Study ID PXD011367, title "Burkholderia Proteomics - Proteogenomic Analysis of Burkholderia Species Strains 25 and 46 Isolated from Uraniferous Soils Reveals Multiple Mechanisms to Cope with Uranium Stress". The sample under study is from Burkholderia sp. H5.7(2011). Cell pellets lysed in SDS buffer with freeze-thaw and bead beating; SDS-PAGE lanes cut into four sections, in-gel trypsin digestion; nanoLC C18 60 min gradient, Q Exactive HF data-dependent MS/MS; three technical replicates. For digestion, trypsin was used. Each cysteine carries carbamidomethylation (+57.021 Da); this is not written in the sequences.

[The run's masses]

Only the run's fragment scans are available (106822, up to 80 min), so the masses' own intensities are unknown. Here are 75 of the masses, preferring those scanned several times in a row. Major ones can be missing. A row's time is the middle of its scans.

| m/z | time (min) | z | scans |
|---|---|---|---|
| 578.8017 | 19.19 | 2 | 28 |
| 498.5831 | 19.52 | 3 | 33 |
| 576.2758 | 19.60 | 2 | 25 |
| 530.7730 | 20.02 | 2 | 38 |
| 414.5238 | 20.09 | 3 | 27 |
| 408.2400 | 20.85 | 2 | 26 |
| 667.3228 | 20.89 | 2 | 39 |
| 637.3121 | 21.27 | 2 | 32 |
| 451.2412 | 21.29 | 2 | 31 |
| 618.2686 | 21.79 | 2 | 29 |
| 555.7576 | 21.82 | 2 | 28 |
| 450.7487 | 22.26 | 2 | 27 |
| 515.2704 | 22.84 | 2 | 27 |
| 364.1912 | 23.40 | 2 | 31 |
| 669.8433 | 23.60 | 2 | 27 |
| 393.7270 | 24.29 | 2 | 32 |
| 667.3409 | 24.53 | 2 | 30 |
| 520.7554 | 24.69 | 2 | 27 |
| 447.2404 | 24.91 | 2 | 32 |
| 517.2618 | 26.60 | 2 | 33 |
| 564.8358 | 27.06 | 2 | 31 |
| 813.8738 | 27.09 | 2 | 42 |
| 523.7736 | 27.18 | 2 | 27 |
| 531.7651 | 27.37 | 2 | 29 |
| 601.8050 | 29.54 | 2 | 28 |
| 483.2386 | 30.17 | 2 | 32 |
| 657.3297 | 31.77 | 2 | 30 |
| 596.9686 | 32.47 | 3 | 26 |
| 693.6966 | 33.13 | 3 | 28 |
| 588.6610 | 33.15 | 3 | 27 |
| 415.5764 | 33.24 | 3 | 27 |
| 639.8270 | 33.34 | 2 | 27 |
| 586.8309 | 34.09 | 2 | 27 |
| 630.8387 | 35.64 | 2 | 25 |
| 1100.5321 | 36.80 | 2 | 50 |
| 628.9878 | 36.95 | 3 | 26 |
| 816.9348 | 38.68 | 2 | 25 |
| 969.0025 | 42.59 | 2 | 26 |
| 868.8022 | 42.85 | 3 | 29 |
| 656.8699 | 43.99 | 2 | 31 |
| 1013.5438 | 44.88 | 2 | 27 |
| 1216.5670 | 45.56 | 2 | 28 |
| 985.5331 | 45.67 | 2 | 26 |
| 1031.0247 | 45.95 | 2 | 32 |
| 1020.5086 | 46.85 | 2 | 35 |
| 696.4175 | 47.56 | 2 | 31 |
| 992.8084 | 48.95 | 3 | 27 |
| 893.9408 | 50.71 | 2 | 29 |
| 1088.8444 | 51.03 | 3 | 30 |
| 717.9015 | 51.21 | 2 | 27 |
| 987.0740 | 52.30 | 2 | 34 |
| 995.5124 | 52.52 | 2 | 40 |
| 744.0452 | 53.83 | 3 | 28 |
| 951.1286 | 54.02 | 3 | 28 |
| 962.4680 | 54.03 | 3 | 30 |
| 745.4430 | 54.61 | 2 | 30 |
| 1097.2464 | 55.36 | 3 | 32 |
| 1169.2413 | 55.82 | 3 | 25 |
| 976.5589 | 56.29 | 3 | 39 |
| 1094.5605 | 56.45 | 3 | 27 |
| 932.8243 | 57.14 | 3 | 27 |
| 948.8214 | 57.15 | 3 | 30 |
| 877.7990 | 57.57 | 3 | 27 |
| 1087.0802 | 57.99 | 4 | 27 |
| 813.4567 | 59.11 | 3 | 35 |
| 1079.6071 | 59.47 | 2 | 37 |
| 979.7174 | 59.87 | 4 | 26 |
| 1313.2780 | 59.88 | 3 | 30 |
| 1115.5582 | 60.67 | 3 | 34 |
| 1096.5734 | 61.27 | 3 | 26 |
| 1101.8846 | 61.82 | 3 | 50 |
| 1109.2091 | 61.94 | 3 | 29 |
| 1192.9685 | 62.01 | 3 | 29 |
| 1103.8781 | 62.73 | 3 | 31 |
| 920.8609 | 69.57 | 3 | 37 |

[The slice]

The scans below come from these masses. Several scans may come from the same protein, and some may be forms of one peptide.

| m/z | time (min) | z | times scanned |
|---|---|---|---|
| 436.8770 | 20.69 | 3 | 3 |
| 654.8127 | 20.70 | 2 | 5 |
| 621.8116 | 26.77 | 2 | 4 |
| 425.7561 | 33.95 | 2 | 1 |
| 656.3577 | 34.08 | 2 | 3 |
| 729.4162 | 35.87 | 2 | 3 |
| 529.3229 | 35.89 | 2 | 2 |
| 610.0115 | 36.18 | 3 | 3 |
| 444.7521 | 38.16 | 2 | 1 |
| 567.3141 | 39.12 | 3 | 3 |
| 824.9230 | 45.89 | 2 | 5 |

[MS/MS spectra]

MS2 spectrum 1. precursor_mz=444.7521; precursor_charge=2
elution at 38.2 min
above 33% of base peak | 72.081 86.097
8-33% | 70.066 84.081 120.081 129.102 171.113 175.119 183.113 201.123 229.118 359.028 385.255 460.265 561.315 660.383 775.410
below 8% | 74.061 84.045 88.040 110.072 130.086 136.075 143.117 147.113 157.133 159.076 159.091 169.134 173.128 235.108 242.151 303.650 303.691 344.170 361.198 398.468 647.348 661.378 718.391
Peaks accounted for: 175.119 (y_1) | 361.198 (y_2) | 460.265 (y_3) | 561.315 (y_4) | 660.383 (y_5) | 775.410 (y_6) | 229.118 (b_2) | 344.170 (y_2-17) | 201.123 (a_2) | 72.081 (immonium V) | 74.061 (immonium T) | 86.097 (immonium L/I) | 88.040 (immonium D) | 159.091 (immonium W)
Sequence: LDVTVWR 0.99
Source protein: DNA topoisomerase 4 subunit B (parE, A0A0J5WKH2, Burkholderia cepacia)

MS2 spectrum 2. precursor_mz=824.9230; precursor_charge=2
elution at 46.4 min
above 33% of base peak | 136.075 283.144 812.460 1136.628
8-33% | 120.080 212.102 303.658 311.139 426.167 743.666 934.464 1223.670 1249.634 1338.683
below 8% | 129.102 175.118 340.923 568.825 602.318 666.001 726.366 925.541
Peaks accounted for: 175.118 (y_1) | 602.318 (y_5) | 812.460 (y_7) | 925.541 (y_8) | 1136.628 (y_10) | 568.825 (y_10^2+) | 1223.670 (y_11) | 1338.683 (y_12) | 311.139 (b_2) | 426.167 (b_3) | 283.144 (a_2) | 212.102 (internal PN) | 120.080 (immonium F) | 136.075 (immonium Y)
Sequence: YFDSPNLPLGELQR 0.99
Source protein: DNA topoisomerase 4 subunit B (parE, A0A0J5WKH2, Burkholderia cepacia)

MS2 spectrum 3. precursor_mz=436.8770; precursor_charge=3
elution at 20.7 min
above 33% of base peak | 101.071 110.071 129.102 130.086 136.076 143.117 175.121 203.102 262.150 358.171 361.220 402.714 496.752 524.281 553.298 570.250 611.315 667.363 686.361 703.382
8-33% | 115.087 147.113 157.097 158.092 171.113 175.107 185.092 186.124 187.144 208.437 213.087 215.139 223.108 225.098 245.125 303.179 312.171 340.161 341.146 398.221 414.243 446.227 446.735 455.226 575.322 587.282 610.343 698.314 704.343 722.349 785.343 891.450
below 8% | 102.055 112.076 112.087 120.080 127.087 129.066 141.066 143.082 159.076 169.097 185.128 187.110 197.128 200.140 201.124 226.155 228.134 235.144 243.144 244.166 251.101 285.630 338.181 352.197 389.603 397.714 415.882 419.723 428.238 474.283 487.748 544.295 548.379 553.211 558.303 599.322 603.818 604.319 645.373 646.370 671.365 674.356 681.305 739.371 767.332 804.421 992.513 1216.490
Peaks accounted for: 175.121 (y_1) | 262.150 (y_2) | 361.220 (y_3) | 524.281 (y_4) | 611.315 (y_5) | 739.371 (y_6) | 186.124 (b_2) | 243.144 (b_3) | 358.171 (b_4) | 455.226 (b_5) | 570.250 (b_6) | 285.630 (b_6^2+) | 698.314 (b_7) | 785.343 (b_8) | 158.092 (y_1-17) | 245.125 (y_2-17) | 722.349 (y_6-17) | 169.097 (b_2-17) | 340.161 (b_4-18) | 341.146 (b_4-17) | 767.332 (b_8-18) | 101.071 (immonium Q) | 112.087 (immonium R-17) | 136.076 (immonium Y)
Sequence: KGGDPDQSYVSR 0.99
Source protein: Phosphoribosyl-ATP pyrophosphatase (hisE, A0A119UHW7, Burkholderia ubonensis)
Further peaks fit a co-eluting peptide: TTITSHGGQIHR/3 at m/z 436.57, with 203.102 (b_2) | 610.343 (y_5) | 667.363 (y_6) | 804.421 (y_7) | 891.450 (y_8)

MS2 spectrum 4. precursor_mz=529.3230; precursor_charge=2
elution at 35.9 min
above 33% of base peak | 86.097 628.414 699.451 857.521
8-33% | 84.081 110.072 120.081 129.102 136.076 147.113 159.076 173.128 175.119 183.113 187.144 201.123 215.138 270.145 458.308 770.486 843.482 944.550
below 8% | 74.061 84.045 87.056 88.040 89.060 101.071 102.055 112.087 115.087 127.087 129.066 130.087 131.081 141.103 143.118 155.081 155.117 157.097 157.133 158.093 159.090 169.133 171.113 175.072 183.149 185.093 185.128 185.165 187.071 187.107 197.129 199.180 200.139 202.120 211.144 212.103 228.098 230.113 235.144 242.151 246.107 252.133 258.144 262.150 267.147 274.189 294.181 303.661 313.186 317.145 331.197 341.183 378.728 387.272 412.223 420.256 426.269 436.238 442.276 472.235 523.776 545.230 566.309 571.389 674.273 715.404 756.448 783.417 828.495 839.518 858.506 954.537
Peaks accounted for: 175.119 (y_1) | 274.189 (y_2) | 387.272 (y_3) | 458.308 (y_4) | 571.389 (y_5) | 628.414 (y_6) | 699.451 (y_7) | 770.486 (y_8) | 857.521 (y_9) | 944.550 (y_10) | 201.123 (b_2) | 158.093 (y_1-17) | 420.256 (y_9-18^2+) | 183.113 (b_2-18) | 270.145 (b_3-18) | 341.183 (b_4-18) | 412.223 (b_5-18) | 173.128 (a_2) | 101.071 (internal AG-28) | 129.066 (internal AG) | 131.081 (internal SA-28) | 143.118 (internal GL-28) | 157.133 (internal LA-28) | 159.076 (internal SA) | 171.113 (internal GL) | 175.072 (internal SS) | 185.128 (internal LA) | 212.103 (internal SAA-18) | 228.098 (internal SSA-18) | 230.113 (internal SAA) | 242.151 (internal AGL) | 246.107 (internal SSA) | 313.186 (internal AAGL) | 317.145 (internal SSAA) | 86.097 (immonium L/I) | 112.087 (immonium R-17)
Sequence: LSSAAGLALVR 0.99
Source protein: Dihydroorotase (WK53_13610, A0AAW3N8V6, Burkholderia ubonensis)

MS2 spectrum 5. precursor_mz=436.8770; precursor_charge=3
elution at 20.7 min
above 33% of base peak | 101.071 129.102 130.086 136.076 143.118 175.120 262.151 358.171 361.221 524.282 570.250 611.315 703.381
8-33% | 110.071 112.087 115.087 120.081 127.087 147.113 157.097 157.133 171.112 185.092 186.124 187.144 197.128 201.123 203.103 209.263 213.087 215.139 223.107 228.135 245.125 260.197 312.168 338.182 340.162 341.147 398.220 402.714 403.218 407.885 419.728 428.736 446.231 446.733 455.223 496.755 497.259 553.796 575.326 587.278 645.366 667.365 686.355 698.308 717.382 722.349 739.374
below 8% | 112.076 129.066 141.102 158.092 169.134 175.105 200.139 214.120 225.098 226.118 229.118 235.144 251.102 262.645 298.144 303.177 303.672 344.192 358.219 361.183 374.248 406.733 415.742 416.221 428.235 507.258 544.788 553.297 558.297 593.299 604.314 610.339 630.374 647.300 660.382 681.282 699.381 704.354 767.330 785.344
Same precursor as scan 3 and at about the same time. Recurring here: that scan's b_7, b_8, y_1, y_2, y_3, y_4, y_5 and y_6.
Peaks accounted for: 175.120 (y_1) | 262.151 (y_2) | 361.221 (y_3) | 524.282 (y_4) | 262.645 (y_4^2+) | 611.315 (y_5) | 739.374 (y_6) | 186.124 (b_2) | 358.171 (b_4) | 455.223 (b_5) | 570.250 (b_6) | 698.308 (b_7) | 785.344 (b_8) | 158.092 (y_1-17) | 245.125 (y_2-17) | 344.192 (y_3-17) | 507.258 (y_4-17) | 593.299 (y_5-18) | 722.349 (y_6-17) | 361.183 (y_6-18^2+) | 226.118 (b_3-17) | 340.162 (b_4-18) | 341.147 (b_4-17) | 681.282 (b_7-17) | 767.330 (b_8-18) | 185.092 (internal DP-28) | 213.087 (internal DP) | 223.107 (internal SY-28) | 251.102 (internal SY) | 101.071 (immonium Q) | 112.087 (immonium R-17) | 136.076 (immonium Y)
Sequence: KGGDPDQSYVSR 0.99
Source protein: Phosphoribosyl-ATP pyrophosphatase (hisE, A0A119UHW7, Burkholderia ubonensis)

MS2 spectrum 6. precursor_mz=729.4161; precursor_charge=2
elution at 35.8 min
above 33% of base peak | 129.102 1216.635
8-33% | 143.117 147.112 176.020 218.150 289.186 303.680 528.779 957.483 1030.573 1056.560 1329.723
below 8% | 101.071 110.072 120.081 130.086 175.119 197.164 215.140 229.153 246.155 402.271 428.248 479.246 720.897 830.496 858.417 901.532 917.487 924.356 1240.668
Peaks accounted for: 147.112 (y_1) | 218.150 (y_2) | 289.186 (y_3) | 402.271 (y_4) | 830.496 (y_8) | 901.532 (y_9) | 1030.573 (y_10) | 1216.635 (y_12) | 1329.723 (y_13) | 428.248 (b_4) | 858.417 (b_8) | 957.483 (b_9) | 479.246 (b_9^2+) | 1056.560 (b_10) | 528.779 (b_10^2+) | 1240.668 (b_12) | 129.102 (y_1-18) | 130.086 (y_1-17) | 720.897 (prec-17^2+)
Sequence: KIGEEATEVVLAAK 0.99
Source protein: Phosphoribosyl-ATP pyrophosphatase (hisE, A0A119UHW7, Burkholderia ubonensis)

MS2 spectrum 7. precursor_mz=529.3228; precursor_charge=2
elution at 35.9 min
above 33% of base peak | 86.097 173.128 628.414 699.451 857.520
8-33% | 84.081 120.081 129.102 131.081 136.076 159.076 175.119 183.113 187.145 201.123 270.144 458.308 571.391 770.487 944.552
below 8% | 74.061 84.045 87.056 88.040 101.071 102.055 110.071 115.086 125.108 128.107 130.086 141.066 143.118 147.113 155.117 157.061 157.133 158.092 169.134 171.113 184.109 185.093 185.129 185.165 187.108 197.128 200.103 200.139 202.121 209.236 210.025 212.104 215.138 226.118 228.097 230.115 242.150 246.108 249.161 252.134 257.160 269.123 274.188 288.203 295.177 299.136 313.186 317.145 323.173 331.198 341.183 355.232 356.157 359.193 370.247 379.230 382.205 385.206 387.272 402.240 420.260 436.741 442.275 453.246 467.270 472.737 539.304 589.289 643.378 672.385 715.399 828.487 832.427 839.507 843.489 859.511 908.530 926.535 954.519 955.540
Same precursor as scan 4 and at about the same time. The peaks in common include scan 4's y_3, y_4, y_5, y_6, y_7, y_8, y_9 and y_10.
Peaks accounted for: 175.119 (y_1) | 274.188 (y_2) | 387.272 (y_3) | 458.308 (y_4) | 571.391 (y_5) | 628.414 (y_6) | 699.451 (y_7) | 770.487 (y_8) | 857.520 (y_9) | 944.552 (y_10) | 201.123 (b_2) | 359.193 (b_4) | 158.092 (y_1-17) | 257.160 (y_2-17) | 370.247 (y_3-17) | 839.507 (y_9-18) | 420.260 (y_9-18^2+) | 926.535 (y_10-18) | 183.113 (b_2-18) | 270.144 (b_3-18) | 341.183 (b_4-18) | 173.128 (a_2) | 331.198 (a_4) | 131.081 (internal SA-28) | 141.066 (internal SA-18) | 143.118 (internal GL-28) | 157.133 (internal LA-28) | 159.076 (internal SA) | 171.113 (internal GL) | 185.129 (internal LA) | 200.103 (internal AAG) | 212.104 (internal SAA-18) | 228.097 (internal SSA-18) | 230.115 (internal SAA) | 242.150 (internal AGL) | 246.108 (internal SSA) | 313.186 (internal AAGL) | 317.145 (internal SSAA) | 355.232 (internal GLAL) | 86.097 (immonium L/I)
Sequence: LSSAAGLALVR 0.99
Source protein: Dihydroorotase (WK53_13610, A0AAW3N8V6, Burkholderia ubonensis)

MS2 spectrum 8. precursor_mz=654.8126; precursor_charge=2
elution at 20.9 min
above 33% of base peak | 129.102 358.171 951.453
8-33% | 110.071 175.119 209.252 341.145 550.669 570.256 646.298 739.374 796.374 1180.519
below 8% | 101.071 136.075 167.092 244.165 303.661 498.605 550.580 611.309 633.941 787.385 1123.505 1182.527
Same neutral mass as scan 3, at another charge and at about the same time. The peaks in common include that scan's b_4, b_6, y_1, y_5 and y_6.
Peaks accounted for: 175.119 (y_1) | 611.309 (y_5) | 739.374 (y_6) | 951.453 (y_8) | 1123.505 (y_10) | 1180.519 (y_11) | 358.171 (b_4) | 570.256 (b_6) | 341.145 (b_4-17) | 646.298 (prec-17^2+) | 101.071 (immonium Q) | 136.075 (immonium Y)
Sequence: KGGDPDQSYVSR 0.99
Source protein: Phosphoribosyl-ATP pyrophosphatase (hisE, A0A119UHW7, Burkholderia ubonensis)

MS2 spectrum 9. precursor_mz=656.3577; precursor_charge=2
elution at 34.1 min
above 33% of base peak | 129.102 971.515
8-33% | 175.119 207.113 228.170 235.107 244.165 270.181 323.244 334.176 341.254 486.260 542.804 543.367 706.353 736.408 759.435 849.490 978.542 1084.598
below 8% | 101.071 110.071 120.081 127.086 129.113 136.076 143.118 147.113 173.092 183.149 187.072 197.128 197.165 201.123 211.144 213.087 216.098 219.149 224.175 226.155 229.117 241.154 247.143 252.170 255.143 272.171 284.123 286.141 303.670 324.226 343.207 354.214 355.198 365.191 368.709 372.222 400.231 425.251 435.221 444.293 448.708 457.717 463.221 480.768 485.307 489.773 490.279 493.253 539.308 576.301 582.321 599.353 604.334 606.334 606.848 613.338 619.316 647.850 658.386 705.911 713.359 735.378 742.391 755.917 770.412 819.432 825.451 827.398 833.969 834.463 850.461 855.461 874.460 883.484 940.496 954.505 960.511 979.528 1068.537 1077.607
Peaks accounted for: 147.113 (y_1) | 244.165 (y_2) | 372.222 (y_3) | 485.307 (y_4) | 599.353 (y_5) | 736.408 (y_6) | 368.709 (y_6^2+) | 849.490 (y_7) | 425.251 (y_7^2+) | 978.542 (y_8) | 489.773 (y_8^2+) | 1077.607 (y_9) | 539.308 (y_9^2+) | 235.107 (b_2) | 334.176 (b_3) | 463.221 (b_4) | 576.301 (b_5) | 713.359 (b_6) | 827.398 (b_7) | 940.496 (b_8) | 1068.537 (b_9) | 129.102 (y_1-18) | 226.155 (y_2-18) | 354.214 (y_3-18) | 355.198 (y_3-17) | 582.321 (y_5-17) | 960.511 (y_8-18) | 480.768 (y_8-18^2+) | 604.334 (y_10-17^2+) | 207.113 (a_2) | 435.221 (a_4) | 647.850 (prec-17^2+) | 365.191 (internal LHN) | 493.253 (internal HNLQ) | 101.071 (immonium Q) | 110.071 (immonium H) | 120.081 (immonium F)
Sequence: SFVELHNLQPK 0.99
Source protein: DNA topoisomerase 4 subunit B (parE, A0A0J5WKH2, Burkholderia cepacia)

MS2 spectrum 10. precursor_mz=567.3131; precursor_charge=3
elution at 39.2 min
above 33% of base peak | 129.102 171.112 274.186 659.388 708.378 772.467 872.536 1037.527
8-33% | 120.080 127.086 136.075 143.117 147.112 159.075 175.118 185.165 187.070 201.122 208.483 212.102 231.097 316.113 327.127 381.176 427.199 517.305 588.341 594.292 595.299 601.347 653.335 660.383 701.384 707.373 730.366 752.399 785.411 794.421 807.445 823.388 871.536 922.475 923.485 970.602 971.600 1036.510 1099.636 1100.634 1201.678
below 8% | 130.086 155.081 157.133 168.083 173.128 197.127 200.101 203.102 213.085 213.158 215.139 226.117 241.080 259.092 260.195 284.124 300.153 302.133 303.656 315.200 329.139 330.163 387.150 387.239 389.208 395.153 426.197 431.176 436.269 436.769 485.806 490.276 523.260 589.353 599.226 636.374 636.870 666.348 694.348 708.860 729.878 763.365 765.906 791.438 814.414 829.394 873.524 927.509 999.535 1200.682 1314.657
Peaks accounted for: 175.118 (y_1) | 274.186 (y_2) | 389.208 (y_3) | 517.305 (y_4) | 588.341 (y_5) | 659.388 (y_6) | 772.467 (y_7) | 871.536 (y_8) | 436.269 (y_8^2+) | 970.602 (y_9) | 485.806 (y_9^2+) | 1099.636 (y_10) | 1200.682 (y_11) | 636.374 (y_12^2+) | 171.112 (b_2) | 300.153 (b_3) | 829.394 (b_8) | 785.411 (y_15-17^2+) | 143.117 (a_2) | 284.124 (internal EAT-18) | 302.133 (internal EAT) | 316.113 (internal GEE) | 330.163 (internal TEV) | 387.150 (internal GEEA) | 431.176 (internal EEAT) | 436.769 (y_8^2+ 13C) | 636.870 (y_12^2+ 13C) | 971.600 (y_9 13C)
Sequence: IGEEATEVVLAAKDVR 0.99
Source protein: Phosphoribosyl-ATP pyrophosphatase (hisE, A0A119UHW7, Burkholderia ubonensis)

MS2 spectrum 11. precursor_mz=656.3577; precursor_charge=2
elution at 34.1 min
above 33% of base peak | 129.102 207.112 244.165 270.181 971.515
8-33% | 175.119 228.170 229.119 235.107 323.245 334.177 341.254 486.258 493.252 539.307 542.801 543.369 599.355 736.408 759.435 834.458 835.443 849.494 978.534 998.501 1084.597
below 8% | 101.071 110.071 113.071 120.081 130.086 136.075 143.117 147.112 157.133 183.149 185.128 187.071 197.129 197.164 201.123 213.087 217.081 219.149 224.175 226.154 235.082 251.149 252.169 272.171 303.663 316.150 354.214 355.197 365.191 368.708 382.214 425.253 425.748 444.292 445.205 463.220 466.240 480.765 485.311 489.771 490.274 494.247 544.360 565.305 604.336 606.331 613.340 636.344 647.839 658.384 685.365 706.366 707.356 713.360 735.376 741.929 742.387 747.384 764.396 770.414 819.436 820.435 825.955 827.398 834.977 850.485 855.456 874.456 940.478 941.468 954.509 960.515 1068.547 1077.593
Same precursor as scan 9 and at about the same time. Recurring here: scan 9's y_6, y_6^2+, y_7, y_7^2+, y_8, y_8^2+, y_9 and y_9^2+.
Peaks accounted for: 147.112 (y_1) | 244.165 (y_2) | 485.311 (y_4) | 599.355 (y_5) | 736.408 (y_6) | 368.708 (y_6^2+) | 849.494 (y_7) | 425.253 (y_7^2+) | 978.534 (y_8) | 489.771 (y_8^2+) | 1077.593 (y_9) | 539.307 (y_9^2+) | 235.107 (b_2) | 334.177 (b_3) | 463.220 (b_4) | 713.360 (b_6) | 827.398 (b_7) | 940.478 (b_8) | 1068.547 (b_9) | 129.102 (y_1-18) | 130.086 (y_1-17) | 226.154 (y_2-18) | 354.214 (y_3-18) | 355.197 (y_3-17) | 960.515 (y_8-18) | 480.765 (y_8-18^2+) | 445.205 (b_4-18) | 207.112 (a_2) | 685.365 (a_6) | 647.839 (prec-17^2+) | 365.191 (internal LHN) | 493.252 (internal HNLQ) | 101.071 (immonium Q) | 110.071 (immonium H) | 120.081 (immonium F)
Sequence: SFVELHNLQPK 0.99
Source protein: DNA topoisomerase 4 subunit B (parE, A0A0J5WKH2, Burkholderia cepacia)
Further peaks fit a co-eluting peptide: TDVYAQAVYQR/2 at m/z 657.33, with 175.119 (y_1) | 217.081 (b_2) | 316.150 (b_3) | 466.240 (y_3) | 565.305 (y_4) | 636.344 (y_5) | 835.443 (y_7) | 998.501 (y_8)

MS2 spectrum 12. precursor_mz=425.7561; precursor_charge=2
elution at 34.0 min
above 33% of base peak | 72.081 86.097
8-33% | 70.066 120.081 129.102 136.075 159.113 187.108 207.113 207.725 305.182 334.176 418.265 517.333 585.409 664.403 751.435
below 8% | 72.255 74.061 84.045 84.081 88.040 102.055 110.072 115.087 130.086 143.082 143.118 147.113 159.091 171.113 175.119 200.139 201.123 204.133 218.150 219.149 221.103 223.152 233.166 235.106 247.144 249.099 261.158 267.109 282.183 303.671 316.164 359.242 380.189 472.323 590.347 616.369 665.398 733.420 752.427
Peaks accounted for: 147.113 (y_1) | 218.150 (y_2) | 305.182 (y_3) | 418.265 (y_4) | 517.333 (y_5) | 664.403 (y_6) | 751.435 (y_7) | 187.108 (b_2) | 334.176 (b_3) | 129.102 (y_1-18) | 130.086 (y_1-17) | 200.139 (y_2-18) | 201.123 (y_2-17) | 733.420 (y_7-18) | 316.164 (b_3-18) | 159.113 (a_2) | 207.113 (internal SF-28) | 219.149 (internal FV-28) | 235.106 (internal SF) | 247.144 (internal FV) | 72.081 (immonium V) | 84.081 (immonium K-17) | 86.097 (immonium L/I) | 120.081 (immonium F)
Sequence: VSFVLSAK 0.99
Source protein: DNA topoisomerase 4 subunit B (parE, A0A0J5WKH2, Burkholderia cepacia)

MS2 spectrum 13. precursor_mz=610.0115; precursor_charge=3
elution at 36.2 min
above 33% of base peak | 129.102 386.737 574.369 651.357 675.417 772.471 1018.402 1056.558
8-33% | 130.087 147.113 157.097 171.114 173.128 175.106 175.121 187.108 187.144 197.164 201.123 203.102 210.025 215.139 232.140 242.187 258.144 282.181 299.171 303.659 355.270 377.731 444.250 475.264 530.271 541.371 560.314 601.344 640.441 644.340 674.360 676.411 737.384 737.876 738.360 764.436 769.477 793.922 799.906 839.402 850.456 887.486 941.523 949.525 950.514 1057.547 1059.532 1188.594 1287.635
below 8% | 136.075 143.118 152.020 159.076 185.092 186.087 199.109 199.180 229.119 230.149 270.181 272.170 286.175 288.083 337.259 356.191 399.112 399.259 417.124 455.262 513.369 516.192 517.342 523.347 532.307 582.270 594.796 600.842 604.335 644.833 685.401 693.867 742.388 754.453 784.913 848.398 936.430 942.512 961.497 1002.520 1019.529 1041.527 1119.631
Peaks accounted for: -
Sequence: unknown

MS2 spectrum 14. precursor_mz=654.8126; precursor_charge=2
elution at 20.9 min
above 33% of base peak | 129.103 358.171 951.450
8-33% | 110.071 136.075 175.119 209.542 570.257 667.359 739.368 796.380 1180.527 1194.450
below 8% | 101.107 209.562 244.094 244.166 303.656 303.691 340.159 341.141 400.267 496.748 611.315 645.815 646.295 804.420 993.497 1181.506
The same precursor as scan 8 and at about the same time. Recurring here: scan 8's b_4, b_6, y_1, y_5, y_6, y_8 and y_11.
Peaks accounted for: 175.119 (y_1) | 611.315 (y_5) | 739.368 (y_6) | 951.450 (y_8) | 1180.527 (y_11) | 358.171 (b_4) | 570.257 (b_6) | 340.159 (b_4-18) | 341.141 (b_4-17) | 101.107 (a_1) | 645.815 (prec-18^2+) | 646.295 (prec-17^2+) | 244.094 (internal DQ) | 136.075 (immonium Y)
Sequence: KGGDPDQSYVSR 0.90
Source protein: Phosphoribosyl-ATP pyrophosphatase (hisE, A0A119UHW7, Burkholderia ubonensis)

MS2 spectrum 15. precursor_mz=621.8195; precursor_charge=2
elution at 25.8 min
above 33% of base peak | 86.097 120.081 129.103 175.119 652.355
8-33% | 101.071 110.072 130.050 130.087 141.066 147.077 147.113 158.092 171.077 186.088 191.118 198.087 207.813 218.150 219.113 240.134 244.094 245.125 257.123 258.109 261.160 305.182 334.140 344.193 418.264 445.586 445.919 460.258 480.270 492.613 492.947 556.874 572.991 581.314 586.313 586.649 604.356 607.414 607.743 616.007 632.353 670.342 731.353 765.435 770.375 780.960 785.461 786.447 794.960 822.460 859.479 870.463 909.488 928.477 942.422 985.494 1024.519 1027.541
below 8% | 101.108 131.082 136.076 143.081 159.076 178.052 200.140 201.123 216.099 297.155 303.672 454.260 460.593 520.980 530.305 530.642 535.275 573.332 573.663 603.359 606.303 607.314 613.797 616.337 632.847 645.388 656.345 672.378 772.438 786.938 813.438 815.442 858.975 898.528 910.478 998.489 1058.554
Peaks accounted for: 175.119 (y_1) | 480.270 (y_4) | 581.314 (y_5) | 652.355 (y_6) | 765.435 (y_7) | 822.460 (y_8) | 909.488 (y_9) | 1024.519 (y_10) | 219.113 (b_2) | 334.140 (b_3) | 158.092 (y_1-17) | 191.118 (a_2) | 86.097 (immonium L/I) | 110.072 (immonium H) | 120.081 (immonium F)
Sequence: FADSGIATPHAR 0.99
Source protein: Chemotaxis protein CheW (WT26_29560, A0A1B4Q1A7, Burkholderia cepacia)

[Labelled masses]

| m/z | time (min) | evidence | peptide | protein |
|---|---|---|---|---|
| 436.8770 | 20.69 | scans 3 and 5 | KGGDPDQSYVSR | hisE |
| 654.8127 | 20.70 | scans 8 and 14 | KGGDPDQSYVSR | hisE |
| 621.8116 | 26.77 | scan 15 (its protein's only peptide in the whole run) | FADSGIATPHAR | Chemotaxis protein CheW (A0A1B4Q1A7) (rests on one peptide) |
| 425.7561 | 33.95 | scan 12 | VSFVLSAK | parE |
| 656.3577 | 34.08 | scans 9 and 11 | SFVELHNLQPK | parE |
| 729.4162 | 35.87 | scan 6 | KIGEEATEVVLAAK | hisE |
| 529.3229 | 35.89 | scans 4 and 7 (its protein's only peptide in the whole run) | LSSAAGLALVR | Dihydroorotase (A0AAW3N8V6) (rests on one peptide) |
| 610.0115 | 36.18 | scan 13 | unassigned | - |
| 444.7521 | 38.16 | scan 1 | LDVTVWR | parE |
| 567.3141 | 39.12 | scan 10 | IGEEATEVVLAAKDVR | hisE |
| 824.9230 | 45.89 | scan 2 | YFDSPNLPLGELQR | parE |

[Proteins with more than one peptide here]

- Scans 1, 2, 9, 11 and 12: 4 peptides of DNA topoisomerase 4 subunit B (parE, A0A0J5WKH2, Burkholderia cepacia). These scans cover residues 134-140, 182-195, 310-320 and 333-340 of its 660 residues.
- Scans 3, 5, 6, 8, 10 and 14: 3 peptides of Phosphoribosyl-ATP pyrophosphatase (hisE, A0A119UHW7, Burkholderia ubonensis). These scans cover residues 20-31 and 43-59 of its 121 residues.